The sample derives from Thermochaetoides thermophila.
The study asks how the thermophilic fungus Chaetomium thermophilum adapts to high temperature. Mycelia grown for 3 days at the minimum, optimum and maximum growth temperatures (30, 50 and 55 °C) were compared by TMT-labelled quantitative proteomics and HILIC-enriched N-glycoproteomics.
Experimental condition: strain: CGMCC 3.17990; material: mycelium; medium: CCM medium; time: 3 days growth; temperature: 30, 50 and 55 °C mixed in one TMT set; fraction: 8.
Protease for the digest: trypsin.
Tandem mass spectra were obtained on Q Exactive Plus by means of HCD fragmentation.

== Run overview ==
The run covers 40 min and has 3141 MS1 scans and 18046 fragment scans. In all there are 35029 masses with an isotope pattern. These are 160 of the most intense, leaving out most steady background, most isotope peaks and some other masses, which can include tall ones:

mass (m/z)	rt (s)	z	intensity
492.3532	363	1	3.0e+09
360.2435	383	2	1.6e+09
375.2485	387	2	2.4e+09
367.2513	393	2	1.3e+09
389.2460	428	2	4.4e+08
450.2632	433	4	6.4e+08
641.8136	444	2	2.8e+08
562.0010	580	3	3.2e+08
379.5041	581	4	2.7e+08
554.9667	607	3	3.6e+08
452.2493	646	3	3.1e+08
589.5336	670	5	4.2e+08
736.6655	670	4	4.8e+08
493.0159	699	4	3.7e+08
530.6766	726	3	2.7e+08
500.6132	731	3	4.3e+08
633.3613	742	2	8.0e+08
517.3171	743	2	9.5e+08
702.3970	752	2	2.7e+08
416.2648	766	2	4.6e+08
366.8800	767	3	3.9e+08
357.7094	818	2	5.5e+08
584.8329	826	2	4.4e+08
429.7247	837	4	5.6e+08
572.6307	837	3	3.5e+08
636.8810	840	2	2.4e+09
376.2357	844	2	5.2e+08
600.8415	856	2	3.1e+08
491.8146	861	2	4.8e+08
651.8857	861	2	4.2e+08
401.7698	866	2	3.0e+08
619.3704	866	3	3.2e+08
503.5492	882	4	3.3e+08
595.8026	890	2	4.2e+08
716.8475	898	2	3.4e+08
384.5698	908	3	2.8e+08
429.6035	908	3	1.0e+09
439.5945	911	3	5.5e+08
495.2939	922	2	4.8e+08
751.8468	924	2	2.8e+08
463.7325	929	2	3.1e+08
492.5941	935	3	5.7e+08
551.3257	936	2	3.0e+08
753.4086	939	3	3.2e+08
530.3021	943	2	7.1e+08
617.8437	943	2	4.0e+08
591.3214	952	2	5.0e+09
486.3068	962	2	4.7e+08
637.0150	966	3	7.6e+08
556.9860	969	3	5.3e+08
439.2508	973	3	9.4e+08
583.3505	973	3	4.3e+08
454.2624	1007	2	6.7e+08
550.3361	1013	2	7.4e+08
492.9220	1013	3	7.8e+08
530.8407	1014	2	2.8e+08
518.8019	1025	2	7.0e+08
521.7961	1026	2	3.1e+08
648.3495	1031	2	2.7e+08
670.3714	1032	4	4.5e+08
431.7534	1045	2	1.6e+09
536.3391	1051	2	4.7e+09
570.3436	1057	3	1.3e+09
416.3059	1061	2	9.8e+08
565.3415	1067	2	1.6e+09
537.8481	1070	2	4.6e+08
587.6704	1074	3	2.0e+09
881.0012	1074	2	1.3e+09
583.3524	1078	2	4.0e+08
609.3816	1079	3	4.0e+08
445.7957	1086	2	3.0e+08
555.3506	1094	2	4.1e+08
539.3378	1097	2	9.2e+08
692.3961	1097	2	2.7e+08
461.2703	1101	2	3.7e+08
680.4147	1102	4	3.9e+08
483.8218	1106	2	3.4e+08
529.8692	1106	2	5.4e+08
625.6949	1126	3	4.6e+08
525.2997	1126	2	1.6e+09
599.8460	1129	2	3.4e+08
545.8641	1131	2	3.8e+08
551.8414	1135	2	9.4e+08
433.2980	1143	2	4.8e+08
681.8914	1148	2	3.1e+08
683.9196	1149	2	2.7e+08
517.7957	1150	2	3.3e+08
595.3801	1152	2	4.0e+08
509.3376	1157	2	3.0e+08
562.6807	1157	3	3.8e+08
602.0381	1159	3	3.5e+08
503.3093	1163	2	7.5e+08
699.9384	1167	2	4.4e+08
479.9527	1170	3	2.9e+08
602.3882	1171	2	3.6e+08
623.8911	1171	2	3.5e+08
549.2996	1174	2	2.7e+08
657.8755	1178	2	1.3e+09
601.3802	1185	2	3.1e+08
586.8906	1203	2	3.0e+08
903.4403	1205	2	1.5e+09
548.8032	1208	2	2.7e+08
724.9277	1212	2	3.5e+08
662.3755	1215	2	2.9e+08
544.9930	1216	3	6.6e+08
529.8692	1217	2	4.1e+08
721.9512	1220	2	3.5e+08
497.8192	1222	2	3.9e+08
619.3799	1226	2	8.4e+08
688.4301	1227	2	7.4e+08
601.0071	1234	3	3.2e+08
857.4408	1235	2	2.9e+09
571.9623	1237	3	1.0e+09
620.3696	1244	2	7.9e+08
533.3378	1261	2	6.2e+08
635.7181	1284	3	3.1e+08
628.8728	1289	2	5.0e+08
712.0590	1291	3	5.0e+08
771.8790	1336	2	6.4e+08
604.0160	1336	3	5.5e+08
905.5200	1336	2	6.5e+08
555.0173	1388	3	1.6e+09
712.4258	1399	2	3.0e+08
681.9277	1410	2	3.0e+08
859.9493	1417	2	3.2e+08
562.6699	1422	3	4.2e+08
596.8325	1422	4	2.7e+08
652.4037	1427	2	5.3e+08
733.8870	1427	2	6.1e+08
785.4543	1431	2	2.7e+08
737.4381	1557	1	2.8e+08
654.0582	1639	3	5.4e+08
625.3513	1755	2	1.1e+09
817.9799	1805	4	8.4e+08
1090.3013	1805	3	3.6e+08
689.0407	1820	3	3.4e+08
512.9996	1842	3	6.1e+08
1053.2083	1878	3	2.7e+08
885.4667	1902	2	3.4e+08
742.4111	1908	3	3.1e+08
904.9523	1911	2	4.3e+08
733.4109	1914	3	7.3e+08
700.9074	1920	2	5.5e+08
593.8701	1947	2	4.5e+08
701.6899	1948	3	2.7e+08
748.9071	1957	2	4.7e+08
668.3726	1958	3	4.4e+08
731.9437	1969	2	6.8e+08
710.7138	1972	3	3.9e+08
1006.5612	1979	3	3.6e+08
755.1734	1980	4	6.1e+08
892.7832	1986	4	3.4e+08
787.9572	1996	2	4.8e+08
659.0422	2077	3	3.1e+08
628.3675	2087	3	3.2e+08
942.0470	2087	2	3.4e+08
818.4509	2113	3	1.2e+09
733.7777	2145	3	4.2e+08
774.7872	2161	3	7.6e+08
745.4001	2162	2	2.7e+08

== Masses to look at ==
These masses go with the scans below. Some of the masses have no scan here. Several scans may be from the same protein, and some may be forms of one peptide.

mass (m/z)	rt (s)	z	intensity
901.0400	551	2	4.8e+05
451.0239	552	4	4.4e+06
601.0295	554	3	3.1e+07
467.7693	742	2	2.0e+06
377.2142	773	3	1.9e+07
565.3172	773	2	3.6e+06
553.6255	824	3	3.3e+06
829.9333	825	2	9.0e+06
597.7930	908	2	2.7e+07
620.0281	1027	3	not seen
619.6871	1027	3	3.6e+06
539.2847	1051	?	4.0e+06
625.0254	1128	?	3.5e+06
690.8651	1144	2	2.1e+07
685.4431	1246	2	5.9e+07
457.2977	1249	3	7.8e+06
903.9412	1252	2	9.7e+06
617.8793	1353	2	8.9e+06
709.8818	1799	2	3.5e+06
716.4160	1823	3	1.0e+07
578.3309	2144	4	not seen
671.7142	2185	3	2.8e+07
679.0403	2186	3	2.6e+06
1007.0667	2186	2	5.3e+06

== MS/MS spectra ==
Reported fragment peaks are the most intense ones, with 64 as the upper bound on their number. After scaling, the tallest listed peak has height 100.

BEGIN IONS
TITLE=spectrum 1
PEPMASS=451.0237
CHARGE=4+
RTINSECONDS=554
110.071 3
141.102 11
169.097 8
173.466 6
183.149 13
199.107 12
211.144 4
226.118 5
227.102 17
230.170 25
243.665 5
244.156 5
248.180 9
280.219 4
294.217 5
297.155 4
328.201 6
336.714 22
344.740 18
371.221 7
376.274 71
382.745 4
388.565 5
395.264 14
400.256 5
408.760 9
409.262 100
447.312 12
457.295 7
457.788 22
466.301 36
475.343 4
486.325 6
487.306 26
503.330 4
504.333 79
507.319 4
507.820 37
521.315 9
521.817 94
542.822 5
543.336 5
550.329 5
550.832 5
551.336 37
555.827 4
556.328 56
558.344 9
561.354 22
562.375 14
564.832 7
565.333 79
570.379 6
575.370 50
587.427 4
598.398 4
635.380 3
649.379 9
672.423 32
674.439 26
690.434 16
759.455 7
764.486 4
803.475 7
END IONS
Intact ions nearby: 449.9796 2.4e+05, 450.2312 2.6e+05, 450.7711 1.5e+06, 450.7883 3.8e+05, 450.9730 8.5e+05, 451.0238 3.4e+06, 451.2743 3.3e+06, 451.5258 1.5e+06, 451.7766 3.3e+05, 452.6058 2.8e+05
Peptide call: [TMT6plex]-TK[TMT6plex]EPQSPAQK[TMT6plex] - 95%; alternatively [TMT6plex]-K[TMT6plex]TEPQSPAQK[TMT6plex] - 5%
Two adjacent residues could be the other way round.
Source protein: Phosphoacetylglucosamine mutase (CTHT_0052760, G0SDR9, Chaetomium thermophilum)
Annotation for the first candidate: internal PA-CO at 141.102 | internal PA at 169.097 | internal EP-CO at 199.107 | internal PQ at 226.118 | internal EP at 227.102 | tag ion at 230.170 | y2-NH3(2+) at 244.156 | internal PAQ at 297.155 | y4-NH3(2+) at 328.201 | y4(2+) at 336.714 | b2(2+) at 344.740 | y5-H2O(2+) at 371.221 | y1 at 376.274 | b3-H2O(2+) at 400.256 | b3(2+) at 409.262 | b4(2+) at 457.788 | y2-H2O at 486.325 | y2-NH3 at 487.306 | y2 at 504.333 | b5(2+) at 521.817 | b6-H2O(2+) at 556.328 | y3-NH3 at 558.344 | b6(2+) at 565.333 | y3 at 575.370 | b8(2+) at 649.379 | y4 at 672.423 | y5 at 759.455

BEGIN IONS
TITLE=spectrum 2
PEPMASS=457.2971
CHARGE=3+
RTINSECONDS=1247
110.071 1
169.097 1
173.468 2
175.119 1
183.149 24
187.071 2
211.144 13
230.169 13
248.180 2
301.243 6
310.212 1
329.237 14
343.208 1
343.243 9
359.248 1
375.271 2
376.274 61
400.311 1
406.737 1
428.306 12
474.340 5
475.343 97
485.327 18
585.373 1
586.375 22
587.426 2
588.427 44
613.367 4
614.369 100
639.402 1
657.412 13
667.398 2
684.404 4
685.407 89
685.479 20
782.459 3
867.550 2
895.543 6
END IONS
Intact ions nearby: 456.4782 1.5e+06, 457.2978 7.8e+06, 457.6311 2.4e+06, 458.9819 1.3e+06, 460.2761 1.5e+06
Peptide call: [TMT6plex]-VVGEAPLVK[TMT6plex] - 99%
Source protein: Nicotinate-nucleotide pyrophosphorylase [carboxylating] (CTHT_0014810, G0S1U1, Chaetomium thermophilum)
Annotation: internal AP at 169.097 | internal PL-CO at 183.149 | internal GE at 187.071 | internal PL at 211.144 | tag ion at 230.169 | a1 at 301.243 | internal PLV at 310.212 | b1 at 329.237 | y4(2+) at 343.243 | y1-NH3 at 359.248 | y1 at 376.274 | a2 at 400.311 | b2 at 428.306 | y2 at 475.343 | b3 at 485.327 | a4 at 586.375 | y3 at 588.427 | b4 at 614.369 | a5 at 657.412 | b5-H2O at 667.398 | b5 at 685.407 | y4 at 685.479 | b6 at 782.459 | y6-H2O at 867.550 | b7 at 895.543

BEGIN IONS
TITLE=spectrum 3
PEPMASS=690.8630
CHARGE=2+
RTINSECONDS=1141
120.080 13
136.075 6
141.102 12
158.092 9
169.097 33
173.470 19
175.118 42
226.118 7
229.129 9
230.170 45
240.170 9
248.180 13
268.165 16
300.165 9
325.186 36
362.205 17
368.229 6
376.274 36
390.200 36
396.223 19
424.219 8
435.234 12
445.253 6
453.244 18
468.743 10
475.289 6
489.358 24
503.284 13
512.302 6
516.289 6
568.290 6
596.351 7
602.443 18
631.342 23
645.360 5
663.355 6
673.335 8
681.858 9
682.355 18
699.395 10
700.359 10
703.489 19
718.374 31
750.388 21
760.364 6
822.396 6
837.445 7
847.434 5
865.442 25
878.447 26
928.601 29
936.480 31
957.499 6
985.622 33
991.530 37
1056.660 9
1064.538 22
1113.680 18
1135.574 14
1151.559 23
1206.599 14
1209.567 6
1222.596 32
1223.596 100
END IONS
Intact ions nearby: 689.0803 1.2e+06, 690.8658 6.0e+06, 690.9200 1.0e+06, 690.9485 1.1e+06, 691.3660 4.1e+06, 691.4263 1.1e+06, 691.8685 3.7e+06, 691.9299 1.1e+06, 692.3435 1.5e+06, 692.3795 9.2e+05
Peptide call: [TMT6plex]-C[Carbamidomethyl]LQSFAQAAR - 99%
Source protein: Imidazoleglycerol-phosphate dehydratase (CTHT_0066510, G0SGJ1, Chaetomium thermophilum)
Annotation: F immonium at 120.080 | y1-NH3 at 158.092 | y1 at 175.118 | y2-NH3 at 229.129 | tag ion at 230.170 | y3-NH3 at 300.165 | a1 at 362.205 | b1 at 390.200 | y4 at 445.253 | a2 at 475.289 | b2 at 503.284 | y5 at 516.289 | b3 at 631.342 | y6 at 663.355 | prec-H2O(2+) at 681.858 | prec-NH3(2+) at 682.355 | b4-H2O at 700.359 | b4 at 718.374 | y7 at 750.388 | a5 at 837.445 | b5-H2O at 847.434 | b5 at 865.442 | y8 at 878.447 | b6 at 936.480 | y9 at 991.530 | b7 at 1064.538 | b8 at 1135.574

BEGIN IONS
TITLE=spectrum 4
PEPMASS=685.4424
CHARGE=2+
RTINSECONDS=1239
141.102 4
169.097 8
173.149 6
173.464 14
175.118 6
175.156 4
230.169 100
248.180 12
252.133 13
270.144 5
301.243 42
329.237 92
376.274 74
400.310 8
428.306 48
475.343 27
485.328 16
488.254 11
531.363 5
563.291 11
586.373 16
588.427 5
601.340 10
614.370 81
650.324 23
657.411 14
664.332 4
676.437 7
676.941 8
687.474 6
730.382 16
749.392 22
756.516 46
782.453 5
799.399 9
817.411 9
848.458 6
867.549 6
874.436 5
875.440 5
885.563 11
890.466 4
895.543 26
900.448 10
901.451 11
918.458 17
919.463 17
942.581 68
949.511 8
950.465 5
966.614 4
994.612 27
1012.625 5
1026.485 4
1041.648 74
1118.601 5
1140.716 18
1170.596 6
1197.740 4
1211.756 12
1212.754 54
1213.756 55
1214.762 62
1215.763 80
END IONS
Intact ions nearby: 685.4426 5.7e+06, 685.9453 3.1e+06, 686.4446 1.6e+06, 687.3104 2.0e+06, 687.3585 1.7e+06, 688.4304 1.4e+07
The same neutral mass as scan 2, in a different charge state and at about the same time. The peaks in common include scan 2's b2, b3, b4, b6, b7, y1, y2 and y3.
Peptide call: [TMT6plex]-VVGEAPLVK[TMT6plex] - 98%
Source protein: Nicotinate-nucleotide pyrophosphorylase [carboxylating] (CTHT_0014810, G0S1U1, Chaetomium thermophilum)
Annotation: internal AP-CO at 141.102 | internal AP at 169.097 | tag ion at 230.169 | a1 at 301.243 | b1 at 329.237 | y1 at 376.274 | a2 at 400.310 | b2 at 428.306 | y2 at 475.343 | b3 at 485.328 | a4 at 586.373 | y3 at 588.427 | b4 at 614.370 | prec-H2O(2+) at 676.437 | prec-H2O(2+) M+1 at 676.941 | y5 at 756.516 | b6 at 782.453 | y6-H2O at 867.549 | y6 at 885.563 | b7 at 895.543 | y7 at 942.581 | a8 at 966.614 | b8 at 994.612 | y8 at 1041.648

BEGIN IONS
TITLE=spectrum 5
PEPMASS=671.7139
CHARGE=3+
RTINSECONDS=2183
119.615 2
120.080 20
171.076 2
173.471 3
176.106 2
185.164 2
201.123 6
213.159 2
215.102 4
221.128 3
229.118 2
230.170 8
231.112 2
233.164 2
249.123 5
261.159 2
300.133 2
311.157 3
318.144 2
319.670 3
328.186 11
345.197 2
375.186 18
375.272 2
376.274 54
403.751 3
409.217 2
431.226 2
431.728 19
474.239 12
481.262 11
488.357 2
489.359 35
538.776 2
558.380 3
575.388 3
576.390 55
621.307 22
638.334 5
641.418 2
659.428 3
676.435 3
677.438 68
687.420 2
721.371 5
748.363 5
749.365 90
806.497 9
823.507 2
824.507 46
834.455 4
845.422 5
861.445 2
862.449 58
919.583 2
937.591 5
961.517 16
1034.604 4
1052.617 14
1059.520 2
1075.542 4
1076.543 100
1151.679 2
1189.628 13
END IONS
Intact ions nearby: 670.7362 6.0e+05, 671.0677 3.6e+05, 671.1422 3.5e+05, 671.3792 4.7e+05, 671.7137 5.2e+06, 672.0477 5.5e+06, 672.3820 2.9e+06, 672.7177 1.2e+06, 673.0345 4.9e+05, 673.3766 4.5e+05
Peptide call: [TMT6plex]-DEFQLVDIFTSLK[TMT6plex] - 99%
Source protein: Uncharacterized protein (CTHT_0020030, G0S382, Chaetomium thermophilum)
Annotation: F immonium at 120.080 | internal LV-CO at 185.164 | internal SL at 201.123 | internal LV at 213.159 | internal VD at 215.102 | internal FT-CO at 221.128 | internal DI at 229.118 | tag ion at 230.170 | internal FT-H2O at 231.112 | internal IF-CO at 233.164 | internal FT at 249.123 | internal IF at 261.159 | internal LVD at 328.186 | b1 at 345.197 | y1 at 376.274 | y5-H2O(2+) at 403.751 | b2 at 474.239 | y2 at 489.359 | y3-H2O at 558.380 | y3 at 576.390 | b3 at 621.307 | y4-H2O at 659.428 | y4 at 677.438 | a4 at 721.371 | b4 at 749.365 | y5-H2O at 806.497 | y5 at 824.507 | a5 at 834.455 | b5-NH3 at 845.422 | b5 at 862.449 | y6-H2O at 919.583 | y6 at 937.591 | b6 at 961.517 | y7-H2O at 1034.604 | y7 at 1052.617 | b7-NH3 at 1059.520 | b7 at 1076.543 | y8 at 1151.679 | b8 at 1189.628

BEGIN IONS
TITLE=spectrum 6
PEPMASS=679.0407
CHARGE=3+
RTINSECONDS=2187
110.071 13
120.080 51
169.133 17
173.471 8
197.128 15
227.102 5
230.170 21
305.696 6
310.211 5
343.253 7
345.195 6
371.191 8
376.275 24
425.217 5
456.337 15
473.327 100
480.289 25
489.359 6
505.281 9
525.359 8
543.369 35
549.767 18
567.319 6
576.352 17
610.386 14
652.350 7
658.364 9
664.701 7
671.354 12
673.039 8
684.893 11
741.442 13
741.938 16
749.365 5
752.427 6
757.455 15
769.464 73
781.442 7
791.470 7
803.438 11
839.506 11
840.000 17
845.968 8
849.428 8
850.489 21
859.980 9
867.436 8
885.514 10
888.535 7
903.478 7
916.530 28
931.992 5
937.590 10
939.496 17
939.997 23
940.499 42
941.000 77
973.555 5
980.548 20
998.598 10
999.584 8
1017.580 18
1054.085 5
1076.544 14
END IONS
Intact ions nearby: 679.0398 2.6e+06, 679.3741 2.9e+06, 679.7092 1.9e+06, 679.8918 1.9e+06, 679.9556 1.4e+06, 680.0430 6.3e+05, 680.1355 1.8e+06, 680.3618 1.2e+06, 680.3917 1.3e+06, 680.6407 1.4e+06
Peptide call: [TMT6plex]-DEFQLVDIFTSLK[TMT6plex] with a sodium ion in place of a proton (+21.982 Da); the site is not settled - 40%
Source protein: Uncharacterized protein (CTHT_0020030, G0S382, Chaetomium thermophilum), if the peptide is right
Annotation: F immonium at 120.080 | tag ion at 230.170 | b1 at 345.195 | y1 at 376.275 | y2 at 489.359 | prec-H2O(3+) at 673.039 | b4 at 749.365 | y11(2+) at 781.442 | y12(2+) at 845.968 | y6 at 937.590

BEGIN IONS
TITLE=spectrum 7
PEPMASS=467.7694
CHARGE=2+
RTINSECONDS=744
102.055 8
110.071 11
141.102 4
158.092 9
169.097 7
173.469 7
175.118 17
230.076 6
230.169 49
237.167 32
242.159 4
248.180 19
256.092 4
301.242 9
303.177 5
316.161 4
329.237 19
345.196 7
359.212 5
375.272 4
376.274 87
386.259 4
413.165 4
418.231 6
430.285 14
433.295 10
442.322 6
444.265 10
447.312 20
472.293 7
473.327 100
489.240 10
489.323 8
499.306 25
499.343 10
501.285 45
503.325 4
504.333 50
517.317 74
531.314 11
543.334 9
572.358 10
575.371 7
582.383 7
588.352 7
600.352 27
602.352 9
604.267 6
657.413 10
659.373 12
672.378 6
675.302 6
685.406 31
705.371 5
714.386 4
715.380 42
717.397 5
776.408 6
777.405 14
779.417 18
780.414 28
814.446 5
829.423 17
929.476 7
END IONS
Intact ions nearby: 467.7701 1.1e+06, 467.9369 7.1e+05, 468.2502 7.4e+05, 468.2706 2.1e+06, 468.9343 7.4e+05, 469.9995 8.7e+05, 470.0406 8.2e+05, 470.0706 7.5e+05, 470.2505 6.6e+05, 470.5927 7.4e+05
Peptide call: [TMT6plex]-GMLAGTR - 98%
Source protein: Nicotinate-nucleotide pyrophosphorylase [carboxylating] (CTHT_0014810, G0S1U1, Chaetomium thermophilum)
Annotation: y1-NH3 at 158.092 | y1 at 175.118 | tag ion at 230.169 | y3-NH3 at 316.161 | b2 at 418.231 | a3 at 503.325 | b3 at 531.314 | b4 at 602.352 | b5 at 659.373
Likely also present: [TMT6plex]-DVGVDNAGAK[TMT6plex], charge 3, m/z 468.60; its peaks: y1 at 376.274 | b2 at 444.265 | y2 at 447.312 | b3 at 501.285 | y3 at 504.333 | y4 at 575.371 | b4 at 600.352 | b5 at 715.380 | b6 at 829.423

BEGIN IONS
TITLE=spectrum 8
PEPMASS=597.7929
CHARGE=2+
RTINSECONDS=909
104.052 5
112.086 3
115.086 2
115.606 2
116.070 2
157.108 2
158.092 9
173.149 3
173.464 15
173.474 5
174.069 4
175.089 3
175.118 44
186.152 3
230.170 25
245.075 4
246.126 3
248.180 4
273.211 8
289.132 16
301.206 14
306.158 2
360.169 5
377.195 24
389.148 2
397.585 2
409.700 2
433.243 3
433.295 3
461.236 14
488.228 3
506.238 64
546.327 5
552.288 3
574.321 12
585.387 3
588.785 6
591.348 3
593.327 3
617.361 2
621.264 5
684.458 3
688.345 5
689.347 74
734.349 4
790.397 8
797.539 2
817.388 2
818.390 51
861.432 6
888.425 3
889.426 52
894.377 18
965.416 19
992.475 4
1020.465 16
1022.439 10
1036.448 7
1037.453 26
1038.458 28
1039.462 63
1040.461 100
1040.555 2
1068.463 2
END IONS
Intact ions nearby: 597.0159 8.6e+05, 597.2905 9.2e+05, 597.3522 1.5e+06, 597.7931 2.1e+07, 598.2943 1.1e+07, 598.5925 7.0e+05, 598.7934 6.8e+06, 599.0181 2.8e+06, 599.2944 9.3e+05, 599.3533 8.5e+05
Peptide call: [TMT6plex]-AC[Carbamidomethyl]IDEAMR - 99%
Source protein: Uncharacterized protein (CTHT_0020030, G0S382, Chaetomium thermophilum)
Annotation: M immonium at 104.052 | R-NH3 immonium at 112.086 | y1-H2O at 157.108 | y1-NH3 at 158.092 | y1 at 175.118 | tag ion at 230.170 | internal DE at 245.075 | a1 at 273.211 | y2-NH3 at 289.132 | b1 at 301.206 | y2 at 306.158 | y3-NH3 at 360.169 | y3 at 377.195 | internal C[Carbamidomethyl]ID at 389.148 | a2 at 433.243 | b2 at 461.236 | y4-H2O at 488.228 | y4 at 506.238 | a3 at 546.327 | b3 at 574.321 | prec-H2O(2+) at 588.785 | y5 at 621.264 | b4 at 689.347 | y6 at 734.349 | a5 at 790.397 | b5 at 818.390 | a6 at 861.432 | b6 at 889.426 | y7 at 894.377 | a7 at 992.475 | b7 at 1020.465

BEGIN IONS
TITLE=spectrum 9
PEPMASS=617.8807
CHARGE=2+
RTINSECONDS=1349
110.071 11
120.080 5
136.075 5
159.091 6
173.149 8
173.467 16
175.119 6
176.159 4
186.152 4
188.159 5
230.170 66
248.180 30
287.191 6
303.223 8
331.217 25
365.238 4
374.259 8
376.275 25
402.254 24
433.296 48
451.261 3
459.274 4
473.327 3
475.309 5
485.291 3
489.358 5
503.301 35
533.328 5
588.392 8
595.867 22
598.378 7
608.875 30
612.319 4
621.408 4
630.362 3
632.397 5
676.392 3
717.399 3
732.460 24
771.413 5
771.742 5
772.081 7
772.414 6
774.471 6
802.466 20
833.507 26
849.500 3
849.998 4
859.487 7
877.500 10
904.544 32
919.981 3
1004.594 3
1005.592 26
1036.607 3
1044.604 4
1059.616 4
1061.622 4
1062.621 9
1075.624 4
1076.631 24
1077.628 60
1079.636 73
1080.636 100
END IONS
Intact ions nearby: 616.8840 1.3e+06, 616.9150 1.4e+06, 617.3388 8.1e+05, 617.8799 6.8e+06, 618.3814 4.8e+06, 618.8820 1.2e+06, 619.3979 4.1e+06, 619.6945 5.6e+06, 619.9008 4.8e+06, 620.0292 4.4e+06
Peptide call: [TMT6plex]-TATLWGK[TMT6plex] - 95%
Source protein: Nicotinate-nucleotide pyrophosphorylase [carboxylating] (CTHT_0014810, G0S1U1, Chaetomium thermophilum)
Annotation: W immonium at 159.091 | tag ion at 230.170 | a1 at 303.223 | b1 at 331.217 | a2 at 374.259 | y1 at 376.275 | b2 at 402.254 | y2 at 433.296 | a3 at 475.309 | b3-H2O at 485.291 | b3 at 503.301 | b4-H2O at 598.378 | prec-H2O(2+) at 608.875 | y4 at 732.460 | a5 at 774.471 | b5 at 802.466 | y5 at 833.507 | b6 at 859.487 | y6 at 904.544

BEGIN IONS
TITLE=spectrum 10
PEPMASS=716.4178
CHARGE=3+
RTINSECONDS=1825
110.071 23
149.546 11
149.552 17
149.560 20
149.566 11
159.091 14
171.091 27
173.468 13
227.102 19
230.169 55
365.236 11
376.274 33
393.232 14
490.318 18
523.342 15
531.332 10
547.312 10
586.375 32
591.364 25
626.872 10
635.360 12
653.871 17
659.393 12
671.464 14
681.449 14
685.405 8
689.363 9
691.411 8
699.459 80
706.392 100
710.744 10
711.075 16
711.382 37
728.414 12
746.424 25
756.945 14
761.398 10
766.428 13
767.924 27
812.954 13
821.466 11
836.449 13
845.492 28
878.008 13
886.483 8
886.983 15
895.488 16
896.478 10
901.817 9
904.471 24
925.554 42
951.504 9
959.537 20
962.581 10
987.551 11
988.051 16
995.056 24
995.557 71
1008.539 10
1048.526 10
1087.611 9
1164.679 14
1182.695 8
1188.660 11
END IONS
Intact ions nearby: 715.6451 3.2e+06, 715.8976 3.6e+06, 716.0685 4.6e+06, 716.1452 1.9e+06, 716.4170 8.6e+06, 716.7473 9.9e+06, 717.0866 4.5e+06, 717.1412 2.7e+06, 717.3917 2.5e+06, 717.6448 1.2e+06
Peptide call: [TMT6plex]-YLEFLK[TMT6plex]ENEFK[TMT6plex] - 99%
Source protein: Nicotinate-nucleotide pyrophosphorylase [carboxylating] (CTHT_0014810, G0S1U1, Chaetomium thermophilum)
Annotation: tag ion at 230.169 | a1 at 365.236 | y1 at 376.274 | b1 at 393.232 | y2 at 523.342 | y6(2+) at 626.872 | b3 at 635.360 | b7(2+) at 691.411 | prec-NH3(3+) at 710.744 | prec-NH3(3+) M+1 at 711.075 | y8(2+) at 756.945 | y4 at 766.428 | b9(2+) at 812.954 | y9(2+) at 821.466 | y10(2+) at 878.008 | b10(2+) at 886.483 | b10(2+) M+1 at 886.983

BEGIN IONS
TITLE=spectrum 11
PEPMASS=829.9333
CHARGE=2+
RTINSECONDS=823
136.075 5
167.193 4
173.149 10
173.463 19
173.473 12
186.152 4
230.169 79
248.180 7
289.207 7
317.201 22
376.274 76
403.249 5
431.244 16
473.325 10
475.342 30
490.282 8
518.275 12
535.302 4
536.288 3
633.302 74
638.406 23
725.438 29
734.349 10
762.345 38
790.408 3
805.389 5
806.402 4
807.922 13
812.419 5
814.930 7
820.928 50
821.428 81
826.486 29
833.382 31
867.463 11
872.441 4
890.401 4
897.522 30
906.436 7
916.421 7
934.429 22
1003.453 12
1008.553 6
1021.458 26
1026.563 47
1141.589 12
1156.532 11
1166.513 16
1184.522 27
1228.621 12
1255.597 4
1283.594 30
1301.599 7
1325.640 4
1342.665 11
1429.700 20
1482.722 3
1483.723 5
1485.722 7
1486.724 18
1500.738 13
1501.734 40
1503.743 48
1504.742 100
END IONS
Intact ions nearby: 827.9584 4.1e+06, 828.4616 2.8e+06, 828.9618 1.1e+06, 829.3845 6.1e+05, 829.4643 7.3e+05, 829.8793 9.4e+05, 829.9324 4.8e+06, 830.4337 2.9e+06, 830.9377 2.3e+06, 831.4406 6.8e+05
Peptide call: [TMT6plex]-SNSDEATSYVK[TMT6plex] - 99%
Source protein: Zinc finger domain-containing protein (CTHT_0036810, G0S7M0, Chaetomium thermophilum)
Annotation: Y immonium at 136.075 | tag ion at 230.169 | a1 at 289.207 | b1 at 317.201 | y1 at 376.274 | a2 at 403.249 | b2 at 431.244 | y2 at 475.342 | a3 at 490.282 | b3 at 518.275 | b4 at 633.302 | y3 at 638.406 | y4 at 725.438 | a5 at 734.349 | b5 at 762.345 | a6 at 805.389 | prec-H2O(2+) at 820.928 | prec-H2O(2+) M+1 at 821.428 | y5 at 826.486 | b6 at 833.382 | y6 at 897.522 | a7 at 906.436 | b7-H2O at 916.421 | b7 at 934.429 | b8-H2O at 1003.453 | y7-H2O at 1008.553 | b8 at 1021.458 | y7 at 1026.563 | y8 at 1141.589 | a9 at 1156.532 | b9-H2O at 1166.513 | b9 at 1184.522 | y9 at 1228.621 | a10 at 1255.597 | b10 at 1283.594 | y10-NH3 at 1325.640 | y10 at 1342.665

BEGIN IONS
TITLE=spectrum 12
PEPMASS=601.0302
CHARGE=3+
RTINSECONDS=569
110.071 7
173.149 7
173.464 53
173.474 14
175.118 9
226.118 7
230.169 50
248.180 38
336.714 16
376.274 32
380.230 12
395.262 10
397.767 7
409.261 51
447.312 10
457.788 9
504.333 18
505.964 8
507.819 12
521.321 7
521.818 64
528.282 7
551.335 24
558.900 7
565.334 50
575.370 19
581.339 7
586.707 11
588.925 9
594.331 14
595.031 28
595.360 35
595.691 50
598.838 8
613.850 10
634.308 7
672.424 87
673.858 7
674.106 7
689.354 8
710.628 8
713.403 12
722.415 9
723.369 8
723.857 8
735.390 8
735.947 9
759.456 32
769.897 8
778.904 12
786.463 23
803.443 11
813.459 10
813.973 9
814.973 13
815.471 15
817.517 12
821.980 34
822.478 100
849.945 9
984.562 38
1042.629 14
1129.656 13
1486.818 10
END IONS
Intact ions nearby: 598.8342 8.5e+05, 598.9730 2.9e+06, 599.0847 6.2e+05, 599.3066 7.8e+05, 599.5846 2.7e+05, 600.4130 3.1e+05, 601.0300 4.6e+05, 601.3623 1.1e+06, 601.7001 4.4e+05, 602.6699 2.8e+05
Same neutral mass as scan 1, at another charge and at about the same time. The peaks in common include that scan's b5(2+), b6(2+), y1, y2, y3, y4, y4(2+) and y5.
Peptide call: [TMT6plex]-TK[TMT6plex]EPQSPAQK[TMT6plex] - 99%
Source protein: Phosphoacetylglucosamine mutase (CTHT_0052760, G0SDR9, Chaetomium thermophilum)
Annotation: internal PQ at 226.118 | tag ion at 230.169 | y4(2+) at 336.714 | y1 at 376.274 | y5(2+) at 380.230 | b3(2+) at 409.261 | b4(2+) at 457.788 | y2 at 504.333 | b5(2+) at 521.818 | b6(2+) at 565.334 | y3 at 575.370 | prec-H2O(3+) at 595.031 | prec-NH3(3+) at 595.360 | prec-NH3(3+) M+1 at 595.691 | y4 at 672.424 | b9(2+) at 713.403 | y5 at 759.456 | b3 at 817.517 | y7 at 984.562 | b5 at 1042.629 | b6 at 1129.656

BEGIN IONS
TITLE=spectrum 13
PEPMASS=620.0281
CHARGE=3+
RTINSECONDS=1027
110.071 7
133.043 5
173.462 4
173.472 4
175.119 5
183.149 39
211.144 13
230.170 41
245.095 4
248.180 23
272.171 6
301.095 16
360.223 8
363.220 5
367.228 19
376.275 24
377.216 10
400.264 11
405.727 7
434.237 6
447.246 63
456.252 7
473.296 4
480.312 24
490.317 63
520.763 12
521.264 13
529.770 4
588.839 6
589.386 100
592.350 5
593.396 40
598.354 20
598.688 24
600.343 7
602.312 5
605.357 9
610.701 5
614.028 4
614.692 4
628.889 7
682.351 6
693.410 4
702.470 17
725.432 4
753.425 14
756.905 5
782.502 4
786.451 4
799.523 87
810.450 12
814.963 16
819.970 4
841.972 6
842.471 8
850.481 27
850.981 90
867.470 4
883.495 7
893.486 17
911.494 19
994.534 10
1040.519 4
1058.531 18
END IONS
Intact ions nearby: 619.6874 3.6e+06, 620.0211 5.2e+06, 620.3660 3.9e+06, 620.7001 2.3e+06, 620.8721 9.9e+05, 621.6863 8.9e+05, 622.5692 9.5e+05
Peptide call: [TMT6plex]-HLLC[Carbamidomethyl]GTM[Oxidation]PIVNK[TMT6plex] at M+1 - 90%
Source protein: Uncharacterized protein (CTHT_0020030, G0S382, Chaetomium thermophilum)
Annotation: H immonium at 110.071 | C(cam) immonium at 133.043 | internal PI-CO at 183.149 | internal PI at 211.144 | tag ion at 230.170 | internal M[Oxidation]P at 245.095 | b1 at 367.228 | y1 at 376.275 | b4(2+) at 377.216 | y5(2+) at 400.264 | b5(2+) at 405.727 | b6-H2O(2+) at 447.246 | b6(2+) at 456.252 | y2-NH3 at 473.296 | b2 at 480.312 | y2 at 490.317 | b7-H2O(2+) at 520.763 | b7-H2O(2+) M+1 at 521.264 | b7(2+) at 529.770 | y3 at 589.386 | b3 at 593.396 | prec-CH4SO(3+) at 598.354 | prec-CH4SO(3+) M+1 at 598.688 | y4 at 702.470 | a4 at 725.432 | b4 at 753.425 | y5-NH3 at 782.502 | y5 at 799.523 | b5 at 810.450 | a6 at 883.495 | b6-H2O at 893.486 | b6 at 911.494 | b7-CH4SO at 994.534 | b7-H2O at 1040.519 | b7 at 1058.531

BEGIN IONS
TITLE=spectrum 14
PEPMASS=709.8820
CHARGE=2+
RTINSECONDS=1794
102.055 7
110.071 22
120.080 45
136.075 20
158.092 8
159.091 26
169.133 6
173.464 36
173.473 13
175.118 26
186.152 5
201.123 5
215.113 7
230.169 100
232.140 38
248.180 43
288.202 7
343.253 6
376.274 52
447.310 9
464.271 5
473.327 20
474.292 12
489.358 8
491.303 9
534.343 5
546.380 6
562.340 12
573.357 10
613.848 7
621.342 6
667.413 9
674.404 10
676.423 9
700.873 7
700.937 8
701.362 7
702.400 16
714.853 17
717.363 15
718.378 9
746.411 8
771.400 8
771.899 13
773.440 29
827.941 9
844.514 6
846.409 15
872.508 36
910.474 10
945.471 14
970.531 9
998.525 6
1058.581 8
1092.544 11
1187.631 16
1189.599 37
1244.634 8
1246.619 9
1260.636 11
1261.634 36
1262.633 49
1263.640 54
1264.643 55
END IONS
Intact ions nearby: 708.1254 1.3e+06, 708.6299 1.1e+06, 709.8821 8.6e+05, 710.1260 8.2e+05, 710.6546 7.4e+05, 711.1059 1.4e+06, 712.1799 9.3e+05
Peptide call: [TMT6plex]-PFVEAVWEGR - 99%
Source protein: Nicotinate-nucleotide pyrophosphorylase [carboxylating] (CTHT_0014810, G0S1U1, Chaetomium thermophilum)
Annotation: E immonium at 102.055 | F immonium at 120.080 | y1-NH3 at 158.092 | W immonium at 159.091 | y1 at 175.118 | y2-NH3 at 215.113 | tag ion at 230.169 | y2 at 232.140 | b2 at 474.292 | b3 at 573.357 | a4 at 674.404 | prec-H2O(2+) at 700.873 | prec-NH3(2+) at 701.362 | b4 at 702.400 | y6 at 717.363 | b5 at 773.440 | a6 at 844.514 | y7 at 846.409 | b6 at 872.508 | y8 at 945.471 | b7 at 1058.581 | y9 at 1092.544 | b8 at 1187.631 | b9 at 1244.634

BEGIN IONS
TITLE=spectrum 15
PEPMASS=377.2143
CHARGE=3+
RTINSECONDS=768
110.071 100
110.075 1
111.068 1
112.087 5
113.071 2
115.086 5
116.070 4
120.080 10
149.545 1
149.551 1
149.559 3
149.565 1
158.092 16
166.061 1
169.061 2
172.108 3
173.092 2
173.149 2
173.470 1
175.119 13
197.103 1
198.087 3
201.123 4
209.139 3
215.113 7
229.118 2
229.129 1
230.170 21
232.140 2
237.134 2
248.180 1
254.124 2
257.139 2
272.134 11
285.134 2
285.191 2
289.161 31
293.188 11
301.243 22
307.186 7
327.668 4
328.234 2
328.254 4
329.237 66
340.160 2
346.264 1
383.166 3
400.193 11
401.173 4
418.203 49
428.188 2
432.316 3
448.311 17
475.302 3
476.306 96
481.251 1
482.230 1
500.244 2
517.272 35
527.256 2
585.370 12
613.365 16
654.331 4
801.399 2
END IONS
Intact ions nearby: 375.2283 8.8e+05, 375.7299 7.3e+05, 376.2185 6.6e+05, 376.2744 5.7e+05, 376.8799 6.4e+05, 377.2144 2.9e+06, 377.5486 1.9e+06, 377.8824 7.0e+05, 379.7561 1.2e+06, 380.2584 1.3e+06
Peptide call: [TMT6plex]-VFHVEGGR - 99%
Source protein: Zinc finger domain-containing protein (CTHT_0036810, G0S7M0, Chaetomium thermophilum)
Annotation: H immonium at 110.071 | R-NH3 immonium at 112.087 | F immonium at 120.080 | y1-NH3 at 158.092 | y1 at 175.119 | internal VE-CO at 201.123 | internal HV-CO at 209.139 | y2-NH3 at 215.113 | internal VE at 229.118 | tag ion at 230.170 | y2 at 232.140 | internal HV at 237.134 | internal FH-CO at 257.139 | y3-NH3 at 272.134 | internal FH at 285.134 | y3 at 289.161 | a1 at 301.243 | b3(2+) at 307.186 | y6(2+) at 327.668 | b1 at 329.237 | y4-H2O at 400.193 | y4-NH3 at 401.173 | y4 at 418.203 | a2 at 448.311 | b2 at 476.306 | y5-NH3 at 500.244 | y5 at 517.272 | a3 at 585.370 | b3 at 613.365 | y6 at 654.331 | y7 at 801.399

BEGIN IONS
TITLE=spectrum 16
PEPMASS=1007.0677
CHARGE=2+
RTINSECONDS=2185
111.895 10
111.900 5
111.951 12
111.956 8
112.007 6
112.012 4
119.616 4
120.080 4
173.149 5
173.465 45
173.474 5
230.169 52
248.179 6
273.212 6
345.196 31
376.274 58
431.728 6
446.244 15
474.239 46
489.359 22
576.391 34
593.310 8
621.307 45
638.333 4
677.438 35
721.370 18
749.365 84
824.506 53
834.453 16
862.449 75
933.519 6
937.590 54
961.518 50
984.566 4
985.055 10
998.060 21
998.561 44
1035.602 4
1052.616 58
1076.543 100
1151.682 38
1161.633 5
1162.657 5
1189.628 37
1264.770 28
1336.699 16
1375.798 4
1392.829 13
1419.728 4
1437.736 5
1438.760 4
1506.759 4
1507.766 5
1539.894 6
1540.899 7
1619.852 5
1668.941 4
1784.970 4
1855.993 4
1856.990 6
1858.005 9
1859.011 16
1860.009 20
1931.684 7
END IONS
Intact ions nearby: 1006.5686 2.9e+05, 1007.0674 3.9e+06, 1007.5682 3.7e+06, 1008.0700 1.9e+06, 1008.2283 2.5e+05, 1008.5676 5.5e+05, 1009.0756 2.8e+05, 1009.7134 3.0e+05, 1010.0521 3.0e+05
Same neutral mass as scan 5, in a different charge state and at about the same time. Recurring here: that scan's y1, y2, y3, y4, y5, y6, y7 and y8.
Peptide call: [TMT6plex]-DEFQLVDIFTSLK[TMT6plex] - 99%
Source protein: Uncharacterized protein (CTHT_0020030, G0S382, Chaetomium thermophilum)
Annotation: F immonium at 120.080 | tag ion at 230.169 | b1 at 345.196 | y1 at 376.274 | a2 at 446.244 | b2 at 474.239 | y2 at 489.359 | y3 at 576.391 | a3 at 593.310 | b3 at 621.307 | y4 at 677.438 | a4 at 721.370 | b4 at 749.365 | y5 at 824.506 | a5 at 834.453 | b5 at 862.449 | a6 at 933.519 | y6 at 937.590 | b6 at 961.518 | prec-H2O(2+) at 998.060 | prec-NH3(2+) at 998.561 | y7 at 1052.616 | b7 at 1076.543 | y8 at 1151.682 | a8 at 1161.633 | b8 at 1189.628 | y9 at 1264.770 | b9 at 1336.699 | y10-NH3 at 1375.798 | y10 at 1392.829 | b10-H2O at 1419.728 | b10 at 1437.736 | b11-H2O at 1506.759 | b11-H2O M+1 at 1507.766 | y11 at 1539.894 | y11 M+1 at 1540.899 | b12-H2O at 1619.852 | y12 at 1668.941

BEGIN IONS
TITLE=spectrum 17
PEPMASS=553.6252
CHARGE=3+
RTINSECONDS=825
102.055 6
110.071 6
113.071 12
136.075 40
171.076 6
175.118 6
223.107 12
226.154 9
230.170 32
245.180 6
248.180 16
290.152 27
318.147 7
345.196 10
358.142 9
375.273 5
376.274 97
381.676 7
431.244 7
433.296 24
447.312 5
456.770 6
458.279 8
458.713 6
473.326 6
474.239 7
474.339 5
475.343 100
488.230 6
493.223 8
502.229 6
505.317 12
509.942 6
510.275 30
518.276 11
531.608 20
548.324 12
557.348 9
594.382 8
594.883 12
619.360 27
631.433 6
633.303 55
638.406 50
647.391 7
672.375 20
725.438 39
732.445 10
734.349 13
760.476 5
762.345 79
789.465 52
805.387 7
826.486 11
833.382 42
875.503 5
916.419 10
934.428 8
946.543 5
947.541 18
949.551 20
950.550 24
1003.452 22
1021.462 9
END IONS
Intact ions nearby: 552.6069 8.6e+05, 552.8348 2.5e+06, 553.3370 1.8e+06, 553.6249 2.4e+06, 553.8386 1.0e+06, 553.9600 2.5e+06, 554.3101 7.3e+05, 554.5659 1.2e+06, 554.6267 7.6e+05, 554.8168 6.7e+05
The same neutral mass as scan 11, in a different charge state and at about the same time. Shared peaks include that scan's b6, b7, b8, y1, y2, y3, y4 and y5.
Peptide call: [TMT6plex]-SNSDEATSYVK[TMT6plex] - 99%
Source protein: Zinc finger domain-containing protein (CTHT_0036810, G0S7M0, Chaetomium thermophilum)
Annotation: E immonium at 102.055 | Y immonium at 136.075 | tag ion at 230.170 | y1 at 376.274 | b2 at 431.244 | y2 at 475.343 | b3 at 518.276 | b4 at 633.303 | y3 at 638.406 | y4 at 725.438 | a5 at 734.349 | b5 at 762.345 | a6 at 805.387 | y5 at 826.486 | b6 at 833.382 | b7-H2O at 916.419 | b7 at 934.428 | b8-H2O at 1003.452 | b8 at 1021.462

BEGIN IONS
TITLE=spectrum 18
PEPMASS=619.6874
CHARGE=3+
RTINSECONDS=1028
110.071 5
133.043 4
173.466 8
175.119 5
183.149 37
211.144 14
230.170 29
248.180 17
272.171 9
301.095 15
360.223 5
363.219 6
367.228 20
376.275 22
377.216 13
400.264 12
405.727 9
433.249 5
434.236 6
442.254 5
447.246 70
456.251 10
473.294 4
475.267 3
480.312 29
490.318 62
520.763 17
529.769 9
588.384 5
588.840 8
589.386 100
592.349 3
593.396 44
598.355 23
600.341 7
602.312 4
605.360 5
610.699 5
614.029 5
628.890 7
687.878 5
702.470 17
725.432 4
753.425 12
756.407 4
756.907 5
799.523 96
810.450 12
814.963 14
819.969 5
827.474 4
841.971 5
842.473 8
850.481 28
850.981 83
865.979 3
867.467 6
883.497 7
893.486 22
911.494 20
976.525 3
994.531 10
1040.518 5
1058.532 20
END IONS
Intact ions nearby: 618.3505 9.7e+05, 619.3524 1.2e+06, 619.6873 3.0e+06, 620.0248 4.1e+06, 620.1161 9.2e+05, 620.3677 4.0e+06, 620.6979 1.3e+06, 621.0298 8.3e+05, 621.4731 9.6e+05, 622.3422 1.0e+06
Peptide call: [TMT6plex]-HLLC[Carbamidomethyl]GTM[Oxidation]PIVNK[TMT6plex] - 99%
Source protein: Uncharacterized protein (CTHT_0020030, G0S382, Chaetomium thermophilum)
Annotation: H immonium at 110.071 | C(cam) immonium at 133.043 | internal PI-CO at 183.149 | internal PI at 211.144 | tag ion at 230.170 | b1 at 367.228 | y1 at 376.275 | b4(2+) at 377.216 | y5(2+) at 400.264 | b5(2+) at 405.727 | b6-H2O(2+) at 447.246 | b6(2+) at 456.251 | y2-NH3 at 473.294 | b2 at 480.312 | y2 at 490.318 | b7-H2O(2+) at 520.763 | b7(2+) at 529.769 | y3 at 589.386 | b3 at 593.396 | prec-CH4SO(3+) at 598.355 | y4 at 702.470 | a4 at 725.432 | b4 at 753.425 | y5 at 799.523 | b5 at 810.450 | a6 at 883.497 | b6-H2O at 893.486 | b6 at 911.494 | b7-CH4SO at 994.531 | b7-H2O at 1040.518 | b7 at 1058.532

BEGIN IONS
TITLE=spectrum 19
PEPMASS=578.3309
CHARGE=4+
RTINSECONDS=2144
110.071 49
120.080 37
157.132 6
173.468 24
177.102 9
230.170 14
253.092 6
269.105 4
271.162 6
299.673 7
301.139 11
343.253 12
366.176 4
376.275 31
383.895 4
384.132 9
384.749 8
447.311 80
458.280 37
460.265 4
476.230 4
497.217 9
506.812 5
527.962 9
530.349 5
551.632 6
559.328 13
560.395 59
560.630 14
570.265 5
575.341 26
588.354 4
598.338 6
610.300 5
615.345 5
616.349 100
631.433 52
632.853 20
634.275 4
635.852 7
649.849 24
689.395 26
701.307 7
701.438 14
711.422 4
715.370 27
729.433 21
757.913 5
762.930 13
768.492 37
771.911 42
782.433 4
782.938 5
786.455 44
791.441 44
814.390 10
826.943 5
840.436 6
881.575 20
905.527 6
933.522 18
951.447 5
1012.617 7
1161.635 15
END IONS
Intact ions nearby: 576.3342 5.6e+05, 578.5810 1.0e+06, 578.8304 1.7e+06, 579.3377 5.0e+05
Peptide call: [TMT6plex]-IN[Deamidated]TGIGFLDHMLHALAK[TMT6plex] - 99%
Source protein: Imidazoleglycerol-phosphate dehydratase (CTHT_0066510, G0SGJ1, Chaetomium thermophilum)
Annotation: H immonium at 110.071 | F immonium at 120.080 | tag ion at 230.170 | internal DH at 253.092 | internal HM at 269.105 | b1 at 343.253 | internal LDH at 366.176 | y1 at 376.275 | y8(3+) at 383.895 | internal DHM at 384.132 | y5(2+) at 384.749 | y2 at 447.311 | b2 at 458.280 | internal LDHM at 497.217 | y7(2+) at 506.812 | y12(3+) at 527.962 | b3 at 559.328 | y3 at 560.395 | b13(3+) at 560.630 | y8(2+) at 575.341 | a4 at 588.354 | b4-H2O at 598.338 | b4 at 616.349 | y4 at 631.433 | y9(2+) at 632.853 | b10(2+) at 649.849 | y10(2+) at 689.395 | a5 at 701.438 | b5-H2O at 711.422 | b11(2+) at 715.370 | b5 at 729.433 | y11(2+) at 762.930 | y5 at 768.492 | b12(2+) at 771.911 | y12-H2O(2+) at 782.433 | y12-H2O(2+) M+1 at 782.938 | b6 at 786.455 | y12(2+) at 791.441 | b13(2+) at 840.436 | y6 at 881.575 | a7 at 905.527 | b7 at 933.522 | y7 at 1012.617 | b9 at 1161.635

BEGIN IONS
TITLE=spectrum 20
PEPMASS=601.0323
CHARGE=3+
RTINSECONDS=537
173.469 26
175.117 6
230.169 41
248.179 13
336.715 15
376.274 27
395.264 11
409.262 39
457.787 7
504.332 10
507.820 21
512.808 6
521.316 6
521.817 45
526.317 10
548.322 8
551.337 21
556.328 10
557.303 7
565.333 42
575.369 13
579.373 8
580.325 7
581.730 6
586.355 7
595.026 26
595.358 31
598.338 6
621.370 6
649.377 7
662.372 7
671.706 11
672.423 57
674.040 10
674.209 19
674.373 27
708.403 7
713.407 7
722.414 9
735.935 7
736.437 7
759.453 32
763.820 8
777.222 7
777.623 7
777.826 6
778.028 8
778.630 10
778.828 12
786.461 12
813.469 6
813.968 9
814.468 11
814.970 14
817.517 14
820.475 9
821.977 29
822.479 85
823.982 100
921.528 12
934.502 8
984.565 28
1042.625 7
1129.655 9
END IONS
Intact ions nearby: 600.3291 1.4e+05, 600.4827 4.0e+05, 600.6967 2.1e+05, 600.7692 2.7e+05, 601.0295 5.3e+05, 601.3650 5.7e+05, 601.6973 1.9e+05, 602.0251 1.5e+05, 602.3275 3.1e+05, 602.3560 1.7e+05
The same precursor as scan 12. The peaks in common include that scan's b9(2+), y1, y2, y3, y4, y4(2+), y5 and y7.
Peptide call: [TMT6plex]-TK[TMT6plex]EPQSPAQK[TMT6plex] - 99%
Source protein: Phosphoacetylglucosamine mutase (CTHT_0052760, G0SDR9, Chaetomium thermophilum)
Annotation: tag ion at 230.169 | y4(2+) at 336.715 | y1 at 376.274 | b3(2+) at 409.262 | b4(2+) at 457.787 | y2 at 504.332 | b5-H2O(2+) at 512.808 | b5(2+) at 521.817 | b6-H2O(2+) at 556.328 | y8(2+) at 557.303 | b6(2+) at 565.333 | y3 at 575.369 | prec-H2O(3+) at 595.026 | prec-NH3(3+) at 595.358 | b8(2+) at 649.377 | y4 at 672.423 | b9(2+) at 713.407 | y9(2+) at 735.935 | y9(2+) M+1 at 736.437 | y5 at 759.453 | b3 at 817.517 | y7 at 984.565 | b5 at 1042.625 | b6 at 1129.655

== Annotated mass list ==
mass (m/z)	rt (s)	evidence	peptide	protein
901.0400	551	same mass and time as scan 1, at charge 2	[TMT6plex]-TK[TMT6plex]EPQSPAQK[TMT6plex]	Phosphoacetylglucosamine mutase (G0SDR9)
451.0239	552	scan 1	[TMT6plex]-TK[TMT6plex]EPQSPAQK[TMT6plex]	Phosphoacetylglucosamine mutase (G0SDR9)
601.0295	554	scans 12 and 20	[TMT6plex]-TK[TMT6plex]EPQSPAQK[TMT6plex]	Phosphoacetylglucosamine mutase (G0SDR9)
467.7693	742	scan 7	[TMT6plex]-GMLAGTR	Nicotinate-nucleotide pyrophosphorylase [carboxylating] (G0S1U1)
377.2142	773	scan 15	[TMT6plex]-VFHVEGGR	Zinc finger domain-containing protein (G0S7M0)
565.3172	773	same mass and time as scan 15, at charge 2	[TMT6plex]-VFHVEGGR	Zinc finger domain-containing protein (G0S7M0)
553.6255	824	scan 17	[TMT6plex]-SNSDEATSYVK[TMT6plex]	Zinc finger domain-containing protein (G0S7M0)
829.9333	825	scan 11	[TMT6plex]-SNSDEATSYVK[TMT6plex]	Zinc finger domain-containing protein (G0S7M0)
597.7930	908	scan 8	[TMT6plex]-AC[Carbamidomethyl]IDEAMR	Uncharacterized protein (G0S382)
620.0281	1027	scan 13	[TMT6plex]-HLLC[Carbamidomethyl]GTM[Oxidation]PIVNK[TMT6plex] at M+1	Uncharacterized protein (G0S382)
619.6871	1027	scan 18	[TMT6plex]-HLLC[Carbamidomethyl]GTM[Oxidation]PIVNK[TMT6plex]	Uncharacterized protein (G0S382)
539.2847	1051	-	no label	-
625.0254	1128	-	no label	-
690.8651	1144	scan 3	[TMT6plex]-C[Carbamidomethyl]LQSFAQAAR	Imidazoleglycerol-phosphate dehydratase (G0SGJ1)
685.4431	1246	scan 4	[TMT6plex]-VVGEAPLVK[TMT6plex]	Nicotinate-nucleotide pyrophosphorylase [carboxylating] (G0S1U1)
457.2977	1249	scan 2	[TMT6plex]-VVGEAPLVK[TMT6plex]	Nicotinate-nucleotide pyrophosphorylase [carboxylating] (G0S1U1)
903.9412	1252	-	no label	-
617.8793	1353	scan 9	[TMT6plex]-TATLWGK[TMT6plex]	Nicotinate-nucleotide pyrophosphorylase [carboxylating] (G0S1U1)
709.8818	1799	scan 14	[TMT6plex]-PFVEAVWEGR	Nicotinate-nucleotide pyrophosphorylase [carboxylating] (G0S1U1)
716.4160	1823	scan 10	[TMT6plex]-YLEFLK[TMT6plex]ENEFK[TMT6plex]	Nicotinate-nucleotide pyrophosphorylase [carboxylating] (G0S1U1)
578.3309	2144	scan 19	[TMT6plex]-IN[Deamidated]TGIGFLDHMLHALAK[TMT6plex]	Imidazoleglycerol-phosphate dehydratase (G0SGJ1)
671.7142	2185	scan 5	[TMT6plex]-DEFQLVDIFTSLK[TMT6plex]	Uncharacterized protein (G0S382)
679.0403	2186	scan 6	[TMT6plex]-DEFQLVDIFTSLK[TMT6plex] with a sodium ion in place of a proton (+21.982 Da) (unlocalised) (only a guess)	Uncharacterized protein (G0S382), if the peptide is right
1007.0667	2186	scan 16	[TMT6plex]-DEFQLVDIFTSLK[TMT6plex]	Uncharacterized protein (G0S382)

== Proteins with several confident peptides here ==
- Scans 2, 4, 7, 9, 10 and 14: 5 peptides of Nicotinate-nucleotide pyrophosphorylase [carboxylating] (CTHT_0014810, G0S1U1, Chaetomium thermophilum). These scans cover residues 372-382, 641-650, 812-820, 935-941 and 1027-1033 of its 1194 residues.
- Scans 3 and 19: 2 peptides of Imidazoleglycerol-phosphate dehydratase (CTHT_0066510, G0SGJ1, Chaetomium thermophilum). These scans cover residues 62-78 and 170-179 of its 230 residues.
- Scans 5, 8, 13, 16 and 18: 3 peptides of Uncharacterized protein (CTHT_0020030, G0S382, Chaetomium thermophilum). These scans cover residues 222-233, 359-366 and 505-517 of its 531 residues. Scan 6 may belong here too.
- Scans 11, 15 and 17: 2 peptides of Zinc finger domain-containing protein (CTHT_0036810, G0S7M0, Chaetomium thermophilum). These scans cover residues 4-14 and 277-284 of its 317 residues.